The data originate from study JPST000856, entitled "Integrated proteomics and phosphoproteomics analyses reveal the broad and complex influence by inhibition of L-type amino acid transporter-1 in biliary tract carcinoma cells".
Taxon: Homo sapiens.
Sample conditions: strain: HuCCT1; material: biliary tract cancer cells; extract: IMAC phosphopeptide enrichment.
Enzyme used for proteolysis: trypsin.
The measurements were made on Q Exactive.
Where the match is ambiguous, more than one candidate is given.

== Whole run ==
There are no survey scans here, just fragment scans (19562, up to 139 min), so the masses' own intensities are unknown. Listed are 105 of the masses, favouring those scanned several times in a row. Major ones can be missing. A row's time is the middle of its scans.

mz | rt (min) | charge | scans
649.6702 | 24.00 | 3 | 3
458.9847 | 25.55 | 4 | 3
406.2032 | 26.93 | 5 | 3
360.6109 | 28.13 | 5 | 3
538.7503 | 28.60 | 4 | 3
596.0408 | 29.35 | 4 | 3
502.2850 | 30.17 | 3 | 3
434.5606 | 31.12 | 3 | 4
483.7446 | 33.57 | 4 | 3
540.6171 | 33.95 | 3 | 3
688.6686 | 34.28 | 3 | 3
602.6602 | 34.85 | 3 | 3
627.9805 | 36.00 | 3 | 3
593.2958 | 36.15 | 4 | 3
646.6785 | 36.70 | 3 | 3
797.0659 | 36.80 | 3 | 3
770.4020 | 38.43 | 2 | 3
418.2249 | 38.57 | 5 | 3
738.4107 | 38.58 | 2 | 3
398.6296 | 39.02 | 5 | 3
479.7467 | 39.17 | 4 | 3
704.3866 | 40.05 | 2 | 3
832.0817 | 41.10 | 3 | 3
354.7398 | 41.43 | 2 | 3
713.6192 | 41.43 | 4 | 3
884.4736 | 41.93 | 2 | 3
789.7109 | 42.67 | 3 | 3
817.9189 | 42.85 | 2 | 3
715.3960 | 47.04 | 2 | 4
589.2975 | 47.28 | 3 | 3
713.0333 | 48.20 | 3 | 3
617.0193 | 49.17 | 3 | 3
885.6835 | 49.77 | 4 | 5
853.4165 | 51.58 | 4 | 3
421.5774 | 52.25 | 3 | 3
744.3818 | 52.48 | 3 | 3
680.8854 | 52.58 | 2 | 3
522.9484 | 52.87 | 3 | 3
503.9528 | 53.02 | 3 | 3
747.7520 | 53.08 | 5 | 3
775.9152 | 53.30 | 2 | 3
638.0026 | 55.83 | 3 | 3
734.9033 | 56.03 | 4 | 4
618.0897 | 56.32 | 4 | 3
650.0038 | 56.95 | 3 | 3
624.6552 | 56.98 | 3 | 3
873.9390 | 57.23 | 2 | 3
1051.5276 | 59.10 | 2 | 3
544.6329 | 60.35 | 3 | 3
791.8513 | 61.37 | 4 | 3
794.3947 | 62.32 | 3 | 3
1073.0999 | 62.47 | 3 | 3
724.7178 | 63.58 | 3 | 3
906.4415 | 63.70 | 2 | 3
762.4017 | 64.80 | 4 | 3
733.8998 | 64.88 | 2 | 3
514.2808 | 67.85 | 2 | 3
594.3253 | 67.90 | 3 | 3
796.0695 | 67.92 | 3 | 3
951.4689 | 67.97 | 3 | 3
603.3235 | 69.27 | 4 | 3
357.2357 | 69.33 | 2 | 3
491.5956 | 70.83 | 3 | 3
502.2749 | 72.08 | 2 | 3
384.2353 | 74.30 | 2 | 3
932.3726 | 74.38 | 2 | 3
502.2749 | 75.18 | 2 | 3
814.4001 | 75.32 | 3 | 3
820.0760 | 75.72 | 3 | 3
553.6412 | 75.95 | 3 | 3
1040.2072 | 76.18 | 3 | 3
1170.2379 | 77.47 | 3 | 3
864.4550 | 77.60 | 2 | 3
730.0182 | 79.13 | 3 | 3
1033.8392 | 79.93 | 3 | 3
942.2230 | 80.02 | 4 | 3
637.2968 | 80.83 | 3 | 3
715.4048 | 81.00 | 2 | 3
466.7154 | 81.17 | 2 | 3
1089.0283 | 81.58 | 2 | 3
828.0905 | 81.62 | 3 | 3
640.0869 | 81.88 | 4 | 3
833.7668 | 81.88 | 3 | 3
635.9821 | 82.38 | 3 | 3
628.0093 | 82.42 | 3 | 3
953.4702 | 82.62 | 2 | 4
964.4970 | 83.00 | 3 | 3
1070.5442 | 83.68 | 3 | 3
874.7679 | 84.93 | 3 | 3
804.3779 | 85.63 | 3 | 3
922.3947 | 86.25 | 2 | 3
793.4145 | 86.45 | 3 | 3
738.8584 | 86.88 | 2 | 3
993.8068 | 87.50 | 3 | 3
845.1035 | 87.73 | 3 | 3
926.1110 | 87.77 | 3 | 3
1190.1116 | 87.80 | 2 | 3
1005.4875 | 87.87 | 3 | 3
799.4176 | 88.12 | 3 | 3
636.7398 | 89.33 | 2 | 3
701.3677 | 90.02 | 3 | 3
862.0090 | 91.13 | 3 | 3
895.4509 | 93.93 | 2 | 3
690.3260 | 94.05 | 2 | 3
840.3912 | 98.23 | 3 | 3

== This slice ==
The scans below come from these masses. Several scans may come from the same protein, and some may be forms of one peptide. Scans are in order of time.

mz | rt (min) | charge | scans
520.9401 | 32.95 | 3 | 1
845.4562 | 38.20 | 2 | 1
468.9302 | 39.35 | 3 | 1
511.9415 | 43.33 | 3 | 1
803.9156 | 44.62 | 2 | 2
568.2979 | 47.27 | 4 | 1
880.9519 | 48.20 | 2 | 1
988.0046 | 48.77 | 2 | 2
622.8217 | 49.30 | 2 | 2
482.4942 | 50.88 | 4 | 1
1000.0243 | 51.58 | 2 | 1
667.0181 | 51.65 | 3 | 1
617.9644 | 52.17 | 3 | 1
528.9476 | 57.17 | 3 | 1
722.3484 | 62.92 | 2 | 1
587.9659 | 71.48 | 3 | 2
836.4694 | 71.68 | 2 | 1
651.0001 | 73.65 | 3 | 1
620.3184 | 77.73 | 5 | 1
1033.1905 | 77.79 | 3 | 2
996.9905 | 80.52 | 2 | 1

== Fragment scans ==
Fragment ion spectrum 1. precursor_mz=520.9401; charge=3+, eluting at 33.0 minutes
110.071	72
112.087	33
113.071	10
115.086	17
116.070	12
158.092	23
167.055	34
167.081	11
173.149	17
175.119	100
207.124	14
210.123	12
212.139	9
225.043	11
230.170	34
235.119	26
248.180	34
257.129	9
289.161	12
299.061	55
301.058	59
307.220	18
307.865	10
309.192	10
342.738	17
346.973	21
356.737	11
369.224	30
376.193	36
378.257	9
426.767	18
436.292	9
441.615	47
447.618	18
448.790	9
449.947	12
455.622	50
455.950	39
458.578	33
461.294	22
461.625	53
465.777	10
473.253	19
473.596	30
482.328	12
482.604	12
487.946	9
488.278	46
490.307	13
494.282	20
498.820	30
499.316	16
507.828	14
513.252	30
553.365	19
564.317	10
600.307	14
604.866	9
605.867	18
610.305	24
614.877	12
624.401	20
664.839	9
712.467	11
Marked peaks: immonium H = 110.07; immonium R-17 = 112.09; y1-17 = 158.09; y1 = 175.12; cleaved tag = 230.17; y5^2 = 257.13; y3 = 289.16; b5^2 = 356.74; y4 = 376.19; b7-98^2 = 426.77; b2-17 = 482.33; prec-98^3 = 487.95; prec-98^3 13C = 488.28; y5 = 513.25; b3-17 = 553.37; y6 = 610.31; b4-17 = 624.40; b11^2 = 664.84; b5 = 712.47
Interpretation: [+229.1629]-RLAAAAS[+79.9663]PHSGGR isolated at M+1
ID confidence: 0.99
Runners-up: n/a

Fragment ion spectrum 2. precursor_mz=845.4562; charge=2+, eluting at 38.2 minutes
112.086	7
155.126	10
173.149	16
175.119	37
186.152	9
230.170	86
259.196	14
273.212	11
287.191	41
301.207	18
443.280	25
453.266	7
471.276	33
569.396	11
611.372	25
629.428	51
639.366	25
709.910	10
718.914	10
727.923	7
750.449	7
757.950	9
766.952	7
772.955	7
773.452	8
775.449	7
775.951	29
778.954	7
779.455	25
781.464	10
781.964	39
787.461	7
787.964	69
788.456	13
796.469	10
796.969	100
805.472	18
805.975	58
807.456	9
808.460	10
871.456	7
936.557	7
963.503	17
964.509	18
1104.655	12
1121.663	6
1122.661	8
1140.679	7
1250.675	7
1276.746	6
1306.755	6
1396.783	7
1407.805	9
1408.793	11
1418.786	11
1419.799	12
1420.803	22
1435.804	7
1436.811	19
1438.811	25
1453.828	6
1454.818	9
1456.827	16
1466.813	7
Marked peaks: immonium R-17 = 112.09; y1 = 175.12; cleaved tag = 230.17; a1 = 259.20; b1 = 287.19; a3 = 443.28; b3-18 = 453.27; b3 = 471.28; a5 = 611.37; y3 = 629.43; b5 = 639.37; a7 = 779.46; prec-98^2 = 796.47; b7 = 807.46; b9-98 = 963.50; b9-98 13C = 964.51; y9-98 = 1121.66; y9-98 13C = 1122.66
Interpretation: [+229.1629]-GPSPAPASS[+79.9663]PK[+229.1629]R
ID confidence: 0.95
Runners-up: n/a

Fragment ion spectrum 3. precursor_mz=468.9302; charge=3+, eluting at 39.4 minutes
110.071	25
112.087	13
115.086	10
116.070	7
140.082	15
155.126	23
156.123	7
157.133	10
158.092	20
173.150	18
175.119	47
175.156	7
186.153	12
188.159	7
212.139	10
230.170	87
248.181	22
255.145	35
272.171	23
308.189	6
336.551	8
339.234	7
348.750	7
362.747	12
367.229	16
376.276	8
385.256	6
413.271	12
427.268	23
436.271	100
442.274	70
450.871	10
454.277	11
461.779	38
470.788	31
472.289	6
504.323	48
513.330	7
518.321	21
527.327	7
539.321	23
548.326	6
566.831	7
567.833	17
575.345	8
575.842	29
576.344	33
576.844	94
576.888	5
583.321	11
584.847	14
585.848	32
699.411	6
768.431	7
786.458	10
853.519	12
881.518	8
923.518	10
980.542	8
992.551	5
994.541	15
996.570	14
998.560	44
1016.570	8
Marked peaks: immonium H = 110.07; immonium R-17 = 112.09; y1-17 = 158.09; y1 = 175.12; cleaved tag = 230.17; y2-17 = 255.15; y2 = 272.17; a1 = 339.23; b2^2 = 362.75; b1 = 367.23; y3 = 385.26; b3^2 = 427.27; prec-98^3 = 436.27; y4-98 = 454.28; b4-98^2 = 461.78; y6-98^2 = 470.79; b5-98^2 = 518.32; y5-98 = 583.32
Interpretation: [+229.1629]-HK[+229.1629]ES[+79.9663]LPR
ID confidence: 0.99
Runners-up: n/a

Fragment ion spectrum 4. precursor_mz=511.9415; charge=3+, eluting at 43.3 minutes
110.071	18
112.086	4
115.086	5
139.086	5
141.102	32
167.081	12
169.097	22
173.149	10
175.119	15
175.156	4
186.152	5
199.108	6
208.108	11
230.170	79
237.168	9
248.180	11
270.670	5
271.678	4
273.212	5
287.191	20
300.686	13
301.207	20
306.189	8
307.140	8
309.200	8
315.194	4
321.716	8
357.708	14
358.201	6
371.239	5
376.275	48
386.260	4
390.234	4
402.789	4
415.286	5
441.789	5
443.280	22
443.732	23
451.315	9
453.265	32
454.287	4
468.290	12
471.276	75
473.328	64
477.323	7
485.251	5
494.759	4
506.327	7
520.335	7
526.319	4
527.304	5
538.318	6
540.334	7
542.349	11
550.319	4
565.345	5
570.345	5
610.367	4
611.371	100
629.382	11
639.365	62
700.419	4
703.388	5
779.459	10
Against scan 2, the neutral mass is about 156.10 Da lighter. The peaks in common include scan 2's b1, b3 and b5. Shifted by that mass: that scan's y3 to 473.33 (y2 here).
Marked peaks: cleaved tag = 230.17; y2^2 = 237.17; y3-98^2 = 271.68; b1 = 287.19; y4-98^2 = 315.19; y1 = 376.28; a3 = 443.28; b3-18 = 453.27; b3 = 471.28; y2 = 473.33; y3-98 = 542.35; b4-18 = 550.32; a5 = 611.37; y4-98 = 629.38; b5 = 639.37; y5-98 = 700.42
Interpretation: [+229.1629]-GPSPAPASS[+79.9663]PK[+229.1629]
ID confidence: 0.95
Runners-up: n/a

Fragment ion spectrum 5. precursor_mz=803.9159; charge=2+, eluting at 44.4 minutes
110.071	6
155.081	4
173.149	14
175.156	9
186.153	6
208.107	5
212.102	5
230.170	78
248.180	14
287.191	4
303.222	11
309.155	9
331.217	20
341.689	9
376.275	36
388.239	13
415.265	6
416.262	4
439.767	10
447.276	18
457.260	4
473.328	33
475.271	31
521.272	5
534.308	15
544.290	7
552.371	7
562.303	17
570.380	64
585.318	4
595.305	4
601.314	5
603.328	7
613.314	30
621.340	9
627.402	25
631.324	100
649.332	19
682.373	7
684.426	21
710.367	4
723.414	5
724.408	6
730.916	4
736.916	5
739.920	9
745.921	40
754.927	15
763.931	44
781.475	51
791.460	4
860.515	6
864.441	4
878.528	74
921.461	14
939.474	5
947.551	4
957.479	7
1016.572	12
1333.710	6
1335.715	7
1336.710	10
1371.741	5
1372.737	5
Marked peaks: internal PG = 155.08; internal PGG = 212.10; cleaved tag = 230.17; a1 = 303.22; internal PPGG = 309.16; b1 = 331.22; y1 = 376.28; b2 = 388.24; y7^2 = 439.77; a3 = 447.28; b3-18 = 457.26; y2 = 473.33; b3 = 475.27; a4 = 534.31; b4-18 = 544.29; y3-18 = 552.37; b4 = 562.30; y3 = 570.38; y4 = 627.40; b5-98 = 631.32; y5 = 684.43; prec-98^2 = 754.93; y6 = 781.48; y7 = 878.53; b9-98 = 939.47; y8-98 = 947.55
Interpretation: [+229.1629]-TGSSS[+79.9663]PPGGPPK[+229.1629]
ID confidence: 0.99
Runners-up: n/a

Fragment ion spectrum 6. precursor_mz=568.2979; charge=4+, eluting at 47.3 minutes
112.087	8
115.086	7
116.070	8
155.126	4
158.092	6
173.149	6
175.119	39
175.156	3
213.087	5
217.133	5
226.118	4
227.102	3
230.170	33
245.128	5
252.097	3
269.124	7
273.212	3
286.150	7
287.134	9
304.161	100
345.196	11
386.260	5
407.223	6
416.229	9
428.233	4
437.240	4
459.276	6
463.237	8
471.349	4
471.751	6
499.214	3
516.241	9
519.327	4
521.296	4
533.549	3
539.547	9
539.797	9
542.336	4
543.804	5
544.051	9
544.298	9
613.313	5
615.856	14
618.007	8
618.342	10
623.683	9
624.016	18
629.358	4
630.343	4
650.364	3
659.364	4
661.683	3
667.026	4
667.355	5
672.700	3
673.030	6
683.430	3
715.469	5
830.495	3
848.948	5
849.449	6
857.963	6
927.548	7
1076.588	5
Marked peaks: immonium R-17 = 112.09; y1-17 = 158.09; y1 = 175.12; internal PD = 213.09; internal PF-28 = 217.13; cleaved tag = 230.17; internal PF = 245.13; y2-18 = 286.15; y2-17 = 287.13; y2 = 304.16; b1 = 345.20; b5-18^2 = 428.23; b5^2 = 437.24; internal LK[+229.1629] = 471.35; b6-98^2 = 471.75; y4-17 = 499.21; y4 = 516.24; prec-98^4 = 543.80; prec-98^4 13C = 544.05; prec-98^4 13C2 = 544.30; b3-17 = 613.31; y8^2 = 615.86; b3 = 630.34; internal LK[+229.1629]PD = 683.43; internal PFLK[+229.1629] = 715.47; internal PFLK[+229.1629]PD = 927.55
Interpretation: [+229.1629]-DRESRS[+79.9663]PFLK[+229.1629]PDER
ID confidence: 0.95
Runners-up: n/a

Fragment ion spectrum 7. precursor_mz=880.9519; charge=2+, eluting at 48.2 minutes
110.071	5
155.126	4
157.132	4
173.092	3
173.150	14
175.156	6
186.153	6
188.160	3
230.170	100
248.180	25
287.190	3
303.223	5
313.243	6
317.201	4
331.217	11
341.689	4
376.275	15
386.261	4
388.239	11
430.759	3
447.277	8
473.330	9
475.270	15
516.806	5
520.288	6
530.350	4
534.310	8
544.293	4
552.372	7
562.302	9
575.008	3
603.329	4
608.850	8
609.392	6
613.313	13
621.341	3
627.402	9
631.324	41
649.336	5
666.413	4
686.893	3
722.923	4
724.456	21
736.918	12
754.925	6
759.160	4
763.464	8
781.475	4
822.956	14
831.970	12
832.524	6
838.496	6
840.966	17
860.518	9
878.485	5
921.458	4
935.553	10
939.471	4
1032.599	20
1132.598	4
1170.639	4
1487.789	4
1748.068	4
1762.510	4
Relative to scan 5, this peptide measures about 154.07 Da heavier. The peaks in common include that scan's b1, b2, b3 and b4. Shifted by that mass: scan 5's y1 to 530.35 (y3 here), y2 to 627.40 (y4 here), y3 to 724.46 (y5 here), y4 to 781.48 (y6 here), y5 to 838.50 (y7 here).
Marked peaks: y2 = 173.09; cleaved tag = 230.17; a1 = 303.22; b1 = 331.22; b2 = 388.24; a3 = 447.28; b3 = 475.27; y9^2 = 516.81; y3 = 530.35; a4 = 534.31; b4-18 = 544.29; internal PPK[+229.1629] = 552.37; b4 = 562.30; y4-18 = 609.39; y4 = 627.40; b5-98 = 631.32; y5 = 724.46; internal PGGPPK[+229.1629] = 763.46; y6 = 781.48; prec-98^2 = 831.97; y7 = 838.50; y8 = 935.55; b9-98 = 939.47; y9 = 1032.60
Interpretation: [+229.1629]-TGSSS[+79.9663]PPGGPPK[+229.1629]PG
ID confidence: 0.98
Runners-up: n/a

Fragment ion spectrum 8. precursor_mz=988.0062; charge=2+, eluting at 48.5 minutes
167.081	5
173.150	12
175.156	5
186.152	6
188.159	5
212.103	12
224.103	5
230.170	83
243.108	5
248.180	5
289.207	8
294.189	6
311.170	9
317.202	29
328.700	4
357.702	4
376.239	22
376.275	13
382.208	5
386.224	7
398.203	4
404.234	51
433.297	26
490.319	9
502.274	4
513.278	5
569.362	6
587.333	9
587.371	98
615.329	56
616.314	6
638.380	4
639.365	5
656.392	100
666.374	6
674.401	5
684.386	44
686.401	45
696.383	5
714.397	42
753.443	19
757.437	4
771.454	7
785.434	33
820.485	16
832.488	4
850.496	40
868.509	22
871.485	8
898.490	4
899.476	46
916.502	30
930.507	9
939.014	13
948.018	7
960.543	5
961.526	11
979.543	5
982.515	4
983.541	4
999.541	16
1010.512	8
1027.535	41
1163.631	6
Marked peaks: internal PN = 212.10; cleaved tag = 230.17; internal NQ = 243.11; a1 = 289.21; internal PNV = 311.17; b1 = 317.20; a2 = 376.24; y1 = 376.28; internal PNVA = 382.21; b2-18 = 386.22; internal SPNV = 398.20; b2 = 404.23; y2 = 433.30; y3 = 490.32; y4-18 = 569.36; a4 = 587.33; y4 = 587.37; b4 = 615.33; y5-98 = 656.39; a5 = 686.40; b5-18 = 696.38; b5 = 714.40; y6-98 = 753.44; a6 = 757.44; b6 = 785.43; y7-98 = 850.50; a7 = 871.49; b7 = 899.48; prec-98^2 = 939.01; a8 = 999.54; b8-17 = 1010.51; b8 = 1027.54; y10-98 = 1163.63
Interpretation: [+229.1629]-SSPNVANQPPS[+79.9663]PGGK[+229.1629]
ID confidence: 0.99
Runners-up: n/a

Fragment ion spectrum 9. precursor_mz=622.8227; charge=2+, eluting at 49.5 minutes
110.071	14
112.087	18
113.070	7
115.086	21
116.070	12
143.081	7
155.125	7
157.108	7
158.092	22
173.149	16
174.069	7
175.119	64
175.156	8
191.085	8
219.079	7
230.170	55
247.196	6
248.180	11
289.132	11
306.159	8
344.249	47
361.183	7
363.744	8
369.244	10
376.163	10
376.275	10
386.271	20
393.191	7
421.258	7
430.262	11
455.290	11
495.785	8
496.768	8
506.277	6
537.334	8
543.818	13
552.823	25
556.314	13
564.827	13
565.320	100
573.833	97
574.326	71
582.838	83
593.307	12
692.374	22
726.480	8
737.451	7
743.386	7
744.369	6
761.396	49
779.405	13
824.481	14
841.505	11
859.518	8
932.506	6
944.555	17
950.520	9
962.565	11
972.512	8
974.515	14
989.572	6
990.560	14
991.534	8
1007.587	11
Marked peaks: immonium R-17 = 112.09; y1-18 = 157.11; y1-17 = 158.09; y1 = 175.12; cleaved tag = 230.17; y2-17 = 289.13; y2 = 306.16; b4-18^2 = 361.18; y3-17 = 376.16; b1 = 386.27; y3 = 393.19; b6-98^2 = 421.26; b2-98 = 455.29; y4 = 506.28; prec-98^2 = 573.83; y5 = 593.31; y6 = 692.37; y7-98 = 761.40; b6-98 = 841.51
Interpretation: [+229.1629]-RS[+79.9663]VSLSMR
ID confidence: 0.99
Runners-up: n/a

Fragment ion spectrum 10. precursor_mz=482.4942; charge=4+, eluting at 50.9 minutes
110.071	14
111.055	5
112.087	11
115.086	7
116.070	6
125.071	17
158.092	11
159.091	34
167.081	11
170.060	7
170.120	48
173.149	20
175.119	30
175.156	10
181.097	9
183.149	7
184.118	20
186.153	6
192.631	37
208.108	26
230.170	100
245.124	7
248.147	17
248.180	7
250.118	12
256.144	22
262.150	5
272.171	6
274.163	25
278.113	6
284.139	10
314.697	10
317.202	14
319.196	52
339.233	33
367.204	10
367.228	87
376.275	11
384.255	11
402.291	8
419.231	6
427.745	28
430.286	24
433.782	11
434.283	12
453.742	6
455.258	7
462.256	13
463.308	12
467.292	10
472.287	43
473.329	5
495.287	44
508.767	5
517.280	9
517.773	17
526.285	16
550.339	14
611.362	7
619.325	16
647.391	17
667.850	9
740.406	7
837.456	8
Marked peaks: immonium H = 110.07; immonium R-17 = 112.09; y1-17 = 158.09; immonium W = 159.09; y1 = 175.12; b1^2 = 184.12; cleaved tag = 230.17; y2-17 = 245.12; b2^2 = 248.15; internal PW-28 = 256.14; y2 = 262.15; internal PW = 284.14; y5^2 = 314.70; a1 = 339.23; b1 = 367.23; y7-17^2 = 419.23; y7^2 = 427.75; b5^2 = 453.74; y4-17 = 455.26; y8-98^2 = 462.26; a2 = 467.29; y4 = 472.29; b2 = 495.29; y9-98^2 = 526.29; y5-17 = 611.36; y10-98^2 = 619.33; y11-98^2 = 667.85; y6-17 = 740.41; y7-17 = 837.46
Interpretation: [+229.1629]-HQPWQS[+79.9663]PERPLSR
ID confidence: 0.99
Runners-up: n/a

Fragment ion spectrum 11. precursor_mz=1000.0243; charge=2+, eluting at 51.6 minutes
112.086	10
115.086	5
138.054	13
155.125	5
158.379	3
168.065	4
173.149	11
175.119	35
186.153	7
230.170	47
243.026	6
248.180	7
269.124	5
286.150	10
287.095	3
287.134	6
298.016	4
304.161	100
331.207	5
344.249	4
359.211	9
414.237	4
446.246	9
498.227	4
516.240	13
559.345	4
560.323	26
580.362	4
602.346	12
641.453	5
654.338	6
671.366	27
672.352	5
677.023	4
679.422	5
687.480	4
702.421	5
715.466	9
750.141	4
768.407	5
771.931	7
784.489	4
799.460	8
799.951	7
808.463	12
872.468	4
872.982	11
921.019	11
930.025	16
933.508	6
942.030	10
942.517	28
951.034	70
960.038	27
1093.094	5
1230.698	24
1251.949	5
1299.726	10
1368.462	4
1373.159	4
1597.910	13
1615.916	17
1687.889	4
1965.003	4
Compared with scan 6, the neutral mass is about 271.13 Da lighter. The peaks in common include scan 6's y1, y2 and y4. Moved by the same mass: that scan's b3 to 359.21 (b1 here).
Marked peaks: immonium R-17 = 112.09; y1 = 175.12; cleaved tag = 230.17; y2-18 = 286.15; y2-17 = 287.13; y2 = 304.16; b1 = 359.21; b2 = 446.25; y4-18 = 498.23; y4 = 516.24; b3 = 602.35; b4-98 = 671.37; internal PFLK[+229.1629] = 715.47; y11-98^2 = 771.93; b10-98^2 = 799.46; prec-98^2 = 951.03; y8 = 1230.70; y9-98 = 1299.73; b10-98 = 1597.91
Interpretation: [+229.1629]-ESRS[+79.9663]PFLK[+229.1629]PDER
ID confidence: 0.99
Runners-up: n/a

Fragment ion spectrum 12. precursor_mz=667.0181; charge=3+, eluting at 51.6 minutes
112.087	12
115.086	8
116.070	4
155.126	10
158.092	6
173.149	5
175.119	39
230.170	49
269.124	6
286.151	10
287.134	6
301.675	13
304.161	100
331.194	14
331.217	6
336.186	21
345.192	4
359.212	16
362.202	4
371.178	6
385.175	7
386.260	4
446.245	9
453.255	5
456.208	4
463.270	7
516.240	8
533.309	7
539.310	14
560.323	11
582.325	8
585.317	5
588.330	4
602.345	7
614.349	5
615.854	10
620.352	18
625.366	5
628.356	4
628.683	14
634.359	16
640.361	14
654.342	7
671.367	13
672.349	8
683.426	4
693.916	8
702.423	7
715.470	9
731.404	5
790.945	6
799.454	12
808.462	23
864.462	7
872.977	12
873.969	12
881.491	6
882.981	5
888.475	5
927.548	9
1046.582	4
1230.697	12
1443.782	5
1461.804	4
Same neutral mass as scan 11, at another charge and at about the same time. The peaks in common include scan 11's b1, b2, b3, y1, y2, y4 and y8.
Marked peaks: immonium R-17 = 112.09; y1-17 = 158.09; y1 = 175.12; cleaved tag = 230.17; y2-18 = 286.15; y2-17 = 287.13; b3^2 = 301.68; y2 = 304.16; a1 = 331.22; b4-98^2 = 336.19; b1 = 359.21; b4^2 = 385.18; b2 = 446.25; y4 = 516.24; b3-17 = 585.32; b3 = 602.35; y8^2 = 615.85; prec-98^3 = 634.36; b4-98 = 671.37; internal LK[+229.1629]PD = 683.43; internal PFLK[+229.1629] = 715.47; b10-98^2 = 799.45; internal PFLK[+229.1629]PD = 927.55; y8 = 1230.70
Interpretation: [+229.1629]-ESRS[+79.9663]PFLK[+229.1629]PDER
ID confidence: 0.99
Runners-up: n/a

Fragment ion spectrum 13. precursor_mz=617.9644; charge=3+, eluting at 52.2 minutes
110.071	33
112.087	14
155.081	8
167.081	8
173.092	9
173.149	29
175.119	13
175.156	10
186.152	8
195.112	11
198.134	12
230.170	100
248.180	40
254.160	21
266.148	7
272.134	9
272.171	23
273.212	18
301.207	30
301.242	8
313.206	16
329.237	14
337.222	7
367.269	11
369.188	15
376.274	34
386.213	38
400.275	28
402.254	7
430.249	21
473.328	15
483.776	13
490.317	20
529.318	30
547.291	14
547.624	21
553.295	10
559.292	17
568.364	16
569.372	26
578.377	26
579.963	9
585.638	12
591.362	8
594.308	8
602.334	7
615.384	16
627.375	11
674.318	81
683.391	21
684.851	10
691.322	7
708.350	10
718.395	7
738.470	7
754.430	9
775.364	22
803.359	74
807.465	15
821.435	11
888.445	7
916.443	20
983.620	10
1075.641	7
Marked peaks: no assignments
Interpretation: no confident match

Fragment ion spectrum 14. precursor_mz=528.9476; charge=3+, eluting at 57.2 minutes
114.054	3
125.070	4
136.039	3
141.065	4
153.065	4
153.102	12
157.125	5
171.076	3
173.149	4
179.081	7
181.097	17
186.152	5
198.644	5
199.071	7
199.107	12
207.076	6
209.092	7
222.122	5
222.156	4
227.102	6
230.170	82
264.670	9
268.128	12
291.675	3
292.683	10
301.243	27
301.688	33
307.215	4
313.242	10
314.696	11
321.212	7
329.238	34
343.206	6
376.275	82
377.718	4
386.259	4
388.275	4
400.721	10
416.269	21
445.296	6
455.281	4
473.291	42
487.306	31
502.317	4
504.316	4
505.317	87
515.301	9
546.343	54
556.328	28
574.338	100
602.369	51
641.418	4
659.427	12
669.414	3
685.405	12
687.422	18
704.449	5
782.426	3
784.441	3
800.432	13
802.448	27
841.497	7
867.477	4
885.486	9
Marked peaks: internal PE-28 = 199.11; internal PE-18 = 209.09; internal PE = 227.10; cleaved tag = 230.17; y3-18^2 = 292.68; a1 = 301.24; y3^2 = 301.69; b1 = 329.24; y4-98^2 = 343.21; y1 = 376.28; a2 = 388.28; y5-98^2 = 400.72; b2 = 416.27; a3 = 445.30; b3-18 = 455.28; b3 = 473.29; y2-18 = 487.31; y2 = 505.32; a4 = 546.34; b4-18 = 556.33; b4 = 574.34; y3 = 602.37; a5 = 659.43; b5-18 = 669.41; y4-98 = 685.41; b5 = 687.42; b6-18 = 784.44; y5-98 = 800.43; b6 = 802.45; b7-98 = 885.49
Interpretation: [+229.1629]-VSGTLDT[+79.9663]PEK[+229.1629]
ID confidence: 0.99
Runners-up: n/a

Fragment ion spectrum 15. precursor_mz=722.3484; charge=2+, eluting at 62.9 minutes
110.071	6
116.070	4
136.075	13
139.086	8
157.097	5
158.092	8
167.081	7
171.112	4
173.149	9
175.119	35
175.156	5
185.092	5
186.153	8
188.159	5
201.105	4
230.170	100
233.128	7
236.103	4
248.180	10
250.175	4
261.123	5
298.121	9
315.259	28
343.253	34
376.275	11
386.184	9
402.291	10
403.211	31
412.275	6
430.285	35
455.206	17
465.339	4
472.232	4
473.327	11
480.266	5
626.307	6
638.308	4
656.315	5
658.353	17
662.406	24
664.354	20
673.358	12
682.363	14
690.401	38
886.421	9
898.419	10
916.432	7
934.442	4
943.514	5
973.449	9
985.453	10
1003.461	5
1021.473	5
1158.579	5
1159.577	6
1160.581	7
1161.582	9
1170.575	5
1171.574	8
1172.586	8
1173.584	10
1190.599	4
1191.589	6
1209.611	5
Marked peaks: immonium Y = 136.08; y1-17 = 158.09; y1 = 175.12; cleaved tag = 230.17; a1 = 315.26; b1 = 343.25; y3-17 = 386.18; a2 = 402.29; y3 = 403.21; b2-18 = 412.28; b2 = 430.29; y4-98 = 472.23; y6-98 = 656.32; a4 = 662.41; prec-98^2 = 673.36; b4 = 690.40; y8-98 = 916.43; b7-98 = 943.51; y9-98 = 1003.46
Interpretation: [+229.1629]-LSPYPSS[+79.9663]PMR
ID confidence: 0.95
Runners-up: n/a

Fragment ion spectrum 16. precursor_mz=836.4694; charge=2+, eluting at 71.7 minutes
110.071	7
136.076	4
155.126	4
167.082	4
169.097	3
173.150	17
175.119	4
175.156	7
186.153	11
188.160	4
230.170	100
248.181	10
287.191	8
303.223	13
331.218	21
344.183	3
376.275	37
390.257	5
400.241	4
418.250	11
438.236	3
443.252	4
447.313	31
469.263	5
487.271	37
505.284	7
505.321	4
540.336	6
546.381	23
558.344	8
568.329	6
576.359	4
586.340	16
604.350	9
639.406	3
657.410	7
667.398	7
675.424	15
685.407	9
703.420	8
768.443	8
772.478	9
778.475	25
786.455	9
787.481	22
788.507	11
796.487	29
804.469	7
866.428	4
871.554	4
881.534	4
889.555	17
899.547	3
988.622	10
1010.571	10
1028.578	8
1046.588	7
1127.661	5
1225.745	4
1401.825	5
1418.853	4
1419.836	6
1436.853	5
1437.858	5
Marked peaks: cleaved tag = 230.17; a1 = 303.22; b1 = 331.22; internal TLE = 344.18; y1 = 376.28; a2 = 390.26; b2-18 = 400.24; b2 = 418.25; internal VTLE = 443.25; y2 = 447.31; b3-98 = 487.27; y3 = 546.38; b4-98 = 586.34; y4-18 = 657.41; y4 = 675.42; b5-98 = 685.41; b6-98 = 786.46; prec-98^2 = 787.48; y5 = 788.51; b6-18 = 866.43; y6 = 889.56; b7-98 = 899.55; y7 = 988.62; b8-98 = 1028.58
Interpretation: [+229.1629]-TSS[+79.9663]VVTLEVAK[+229.1629]
ID confidence: 0.90
Runners-up: [+229.1629]-TSSVVT[+79.9663]LEVAK[+229.1629] - 0.10
Positional isomers that this scan does not fully resolve.

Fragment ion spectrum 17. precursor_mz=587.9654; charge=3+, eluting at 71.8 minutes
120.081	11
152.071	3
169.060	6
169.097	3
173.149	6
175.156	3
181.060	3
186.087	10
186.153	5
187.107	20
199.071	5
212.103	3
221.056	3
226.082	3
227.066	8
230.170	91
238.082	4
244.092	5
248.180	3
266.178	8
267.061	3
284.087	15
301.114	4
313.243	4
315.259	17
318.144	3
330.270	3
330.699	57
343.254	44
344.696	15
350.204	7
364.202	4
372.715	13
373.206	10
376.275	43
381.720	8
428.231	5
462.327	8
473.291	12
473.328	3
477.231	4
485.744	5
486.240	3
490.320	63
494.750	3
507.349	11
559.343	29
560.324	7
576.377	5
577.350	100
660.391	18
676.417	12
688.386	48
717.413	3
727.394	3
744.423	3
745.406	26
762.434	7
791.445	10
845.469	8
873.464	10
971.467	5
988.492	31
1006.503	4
Marked peaks: immonium F = 120.08; cleaved tag = 230.17; internal GQD = 301.11; a1 = 315.26; b1 = 343.25; y1 = 376.28; a2 = 462.33; y2-17 = 473.29; b2 = 490.32; b3-98 = 559.34; y3-17 = 560.32; y3 = 577.35; y4 = 676.42; b5-98 = 744.42; y5 = 791.45
Interpretation: [+229.1629]-LFS[+79.9663]QGQDVSNK[+229.1629] isolated at M+1
ID confidence: 0.45
Runners-up: something unlisted - 0.55

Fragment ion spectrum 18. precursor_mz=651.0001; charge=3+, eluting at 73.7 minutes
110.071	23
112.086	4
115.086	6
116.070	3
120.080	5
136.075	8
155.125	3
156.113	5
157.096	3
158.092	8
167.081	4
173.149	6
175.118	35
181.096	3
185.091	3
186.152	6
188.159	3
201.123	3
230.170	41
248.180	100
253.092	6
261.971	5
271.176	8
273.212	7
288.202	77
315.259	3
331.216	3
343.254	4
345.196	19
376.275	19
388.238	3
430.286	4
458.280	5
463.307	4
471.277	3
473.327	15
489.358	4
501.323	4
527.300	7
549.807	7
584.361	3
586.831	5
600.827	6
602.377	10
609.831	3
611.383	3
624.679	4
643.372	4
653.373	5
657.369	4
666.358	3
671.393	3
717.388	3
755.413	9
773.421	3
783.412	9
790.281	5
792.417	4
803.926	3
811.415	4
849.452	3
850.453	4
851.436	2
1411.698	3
Marked peaks: no assignments
Interpretation: no reliable match

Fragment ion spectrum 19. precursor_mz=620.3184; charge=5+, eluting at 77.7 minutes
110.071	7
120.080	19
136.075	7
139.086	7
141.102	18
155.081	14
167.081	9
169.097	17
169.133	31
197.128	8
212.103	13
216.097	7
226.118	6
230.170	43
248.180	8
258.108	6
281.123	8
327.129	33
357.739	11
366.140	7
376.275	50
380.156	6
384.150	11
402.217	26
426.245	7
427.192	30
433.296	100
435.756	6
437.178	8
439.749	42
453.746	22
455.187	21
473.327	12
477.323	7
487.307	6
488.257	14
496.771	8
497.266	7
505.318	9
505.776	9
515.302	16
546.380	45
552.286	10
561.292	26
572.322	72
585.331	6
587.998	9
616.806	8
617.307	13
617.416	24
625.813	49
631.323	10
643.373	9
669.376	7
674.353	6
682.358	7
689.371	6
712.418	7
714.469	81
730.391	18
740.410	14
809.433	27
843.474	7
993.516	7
Marked peaks: internal PA-28 = 141.10; internal GP = 155.08; internal PA = 169.10; internal PV-28 = 169.13; internal PV = 197.13; internal PGG = 212.10; internal SQ = 216.10; internal QP = 226.12; cleaved tag = 230.17; internal QE = 258.11; internal PGGD = 327.13; y5^2 = 357.74; y1 = 376.28; internal PGGDG = 384.15; b2 = 402.22; y2 = 433.30; internal PGGDGA = 455.19; a3 = 487.31; b3 = 515.30; y3 = 546.38; b4 = 572.32; y4 = 617.42; b5 = 669.38; a6 = 712.42; y5 = 714.47; b6 = 740.41; b7-98 = 809.43; b9-98 = 993.52
Interpretation: [+229.1629]-GDLGPAS[+79.9663]PSQELGSQPVPGGDGAPALGK[+229.1629]
ID confidence: 0.90
Runners-up: n/a

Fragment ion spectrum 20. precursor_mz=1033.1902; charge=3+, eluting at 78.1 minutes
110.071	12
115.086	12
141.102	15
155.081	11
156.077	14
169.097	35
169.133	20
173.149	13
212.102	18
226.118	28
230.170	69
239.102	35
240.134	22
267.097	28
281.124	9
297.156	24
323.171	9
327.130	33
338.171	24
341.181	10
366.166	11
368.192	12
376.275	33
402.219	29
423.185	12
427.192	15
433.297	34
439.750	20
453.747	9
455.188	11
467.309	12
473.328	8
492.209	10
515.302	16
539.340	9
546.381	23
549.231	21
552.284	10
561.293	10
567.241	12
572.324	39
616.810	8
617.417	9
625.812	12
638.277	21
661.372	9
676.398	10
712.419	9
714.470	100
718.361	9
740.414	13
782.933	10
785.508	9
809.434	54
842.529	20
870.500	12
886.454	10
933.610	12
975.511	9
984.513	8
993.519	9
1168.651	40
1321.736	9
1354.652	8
The same neutral mass as scan 19, in a different charge state and at about the same time. Shared peaks include scan 19's b3, b4, b6, y1, y2, y3, y4 and y5.
Marked peaks: internal PGG = 212.10; internal GPA = 226.12; cleaved tag = 230.17; internal APA = 240.13; internal GAPA = 297.16; internal PGGD = 327.13; y1 = 376.28; b2 = 402.22; y2 = 433.30; internal PGGDGA = 455.19; b3 = 515.30; y3 = 546.38; b4 = 572.32; y4 = 617.42; a6 = 712.42; y5 = 714.47; b6 = 740.41; y6 = 785.51; b7-98 = 809.43; y7 = 842.53; b9-98 = 993.52; y11 = 1168.65
Interpretation: [+229.1629]-GDLGPAS[+79.9663]PSQELGSQPVPGGDGAPALGK[+229.1629]
ID confidence: 0.98
Runners-up: n/a

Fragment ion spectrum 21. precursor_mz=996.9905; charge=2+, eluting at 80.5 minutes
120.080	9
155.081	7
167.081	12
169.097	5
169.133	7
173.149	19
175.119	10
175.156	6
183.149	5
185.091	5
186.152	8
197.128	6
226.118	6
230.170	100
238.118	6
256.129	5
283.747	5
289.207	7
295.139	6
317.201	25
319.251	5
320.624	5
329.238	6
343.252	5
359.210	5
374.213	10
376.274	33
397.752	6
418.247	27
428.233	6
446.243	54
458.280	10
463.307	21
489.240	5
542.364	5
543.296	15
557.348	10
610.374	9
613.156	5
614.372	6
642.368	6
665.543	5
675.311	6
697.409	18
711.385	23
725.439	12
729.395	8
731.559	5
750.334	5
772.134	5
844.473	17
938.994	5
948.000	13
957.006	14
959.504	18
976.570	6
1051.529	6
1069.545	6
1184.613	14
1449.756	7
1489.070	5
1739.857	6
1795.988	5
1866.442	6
Marked peaks: immonium F = 120.08; internal PV-28 = 169.13; internal PV = 197.13; internal PQ = 226.12; cleaved tag = 230.17; a1 = 289.21; b1 = 317.20; y1 = 376.27; a2 = 418.25; b2-18 = 428.23; b2 = 446.24; y2 = 463.31; b3 = 543.30; y3 = 610.37; a4 = 614.37; b4 = 642.37; y4 = 697.41; b5-98 = 711.39; y5 = 844.47; prec-98^2 = 948.00; y6 = 959.50; b8-98 = 1051.53; y7-18 = 1069.55; y8 = 1184.61; y11-98 = 1449.76
Interpretation: [+229.1629]-SEPVS[+79.9663]PQDFSFSK[+229.1629]
ID confidence: 0.99
Runners-up: n/a

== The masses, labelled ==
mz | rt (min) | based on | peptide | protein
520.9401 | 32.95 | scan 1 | [+229.1629]-RLAAAAS[+79.9663]PHSGGR isolated at M+1 | PCNT
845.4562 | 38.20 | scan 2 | [+229.1629]-GPSPAPASS[+79.9663]PK[+229.1629]R | SCAF1
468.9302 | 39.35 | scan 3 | [+229.1629]-HK[+229.1629]ES[+79.9663]LPR | PCNT
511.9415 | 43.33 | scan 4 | [+229.1629]-GPSPAPASS[+79.9663]PK[+229.1629] | SCAF1
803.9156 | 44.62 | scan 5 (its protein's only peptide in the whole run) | [+229.1629]-TGSSS[+79.9663]PPGGPPK[+229.1629] | PXN (rests on one peptide)
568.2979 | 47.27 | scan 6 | [+229.1629]-DRESRS[+79.9663]PFLK[+229.1629]PDER | SCAF1
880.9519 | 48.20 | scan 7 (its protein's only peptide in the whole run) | [+229.1629]-TGSSS[+79.9663]PPGGPPK[+229.1629]PG | PXN (rests on one peptide)
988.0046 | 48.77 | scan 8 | [+229.1629]-SSPNVANQPPS[+79.9663]PGGK[+229.1629] | AFDN
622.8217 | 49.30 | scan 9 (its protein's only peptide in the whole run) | [+229.1629]-RS[+79.9663]VSLSMR | BNIP3L (rests on one peptide)
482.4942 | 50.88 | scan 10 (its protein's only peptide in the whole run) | [+229.1629]-HQPWQS[+79.9663]PERPLSR | ELAC2 (rests on one peptide)
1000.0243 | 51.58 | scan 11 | [+229.1629]-ESRS[+79.9663]PFLK[+229.1629]PDER | SCAF1
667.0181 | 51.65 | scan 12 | [+229.1629]-ESRS[+79.9663]PFLK[+229.1629]PDER | SCAF1
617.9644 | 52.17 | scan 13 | unassigned | -
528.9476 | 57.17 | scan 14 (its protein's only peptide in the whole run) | [+229.1629]-VSGTLDT[+79.9663]PEK[+229.1629] | NIFK (rests on one peptide)
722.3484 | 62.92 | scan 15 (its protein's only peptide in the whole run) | [+229.1629]-LSPYPSS[+79.9663]PMR | WDR47 (rests on one peptide)
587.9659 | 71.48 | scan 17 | [+229.1629]-LFS[+79.9663]QGQDVSNK[+229.1629] isolated at M+1 (only a guess) | AFDN, if the peptide is right
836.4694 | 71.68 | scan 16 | [+229.1629]-TSS[+79.9663]VVTLEVAK[+229.1629] (site uncertain) | AFDN
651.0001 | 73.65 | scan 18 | unassigned | -
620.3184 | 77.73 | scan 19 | [+229.1629]-GDLGPAS[+79.9663]PSQELGSQPVPGGDGAPALGK[+229.1629] | TPRN
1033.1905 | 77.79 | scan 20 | [+229.1629]-GDLGPAS[+79.9663]PSQELGSQPVPGGDGAPALGK[+229.1629] | TPRN
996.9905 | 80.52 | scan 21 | [+229.1629]-SEPVS[+79.9663]PQDFSFSK[+229.1629] | NRIP1

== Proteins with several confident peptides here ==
- Scans 1 and 3: 2 peptides of Pericentrin (PCNT, O95613). These scans cover residues 586-592 and 3268-3280 of its 3336 residues.
- Scans 2, 4, 6, 11 and 12: 4 peptides of Splicing factor, arginine/serine-rich 19 (SCAF1, Q9H7N4). These scans cover residues 717-728 and 869-882 of its 1312 residues.
- Scans 5 and 7: 2 peptides of Paxillin (PXN, P49023). These scans cover residues 318-331 of its 591 residues.
- Scans 8 and 16: 2 peptides of Afadin (AFDN, P55196). These scans cover residues 1081-1091 and 1172-1186 of its 1824 residues. Scan 17 may belong here too.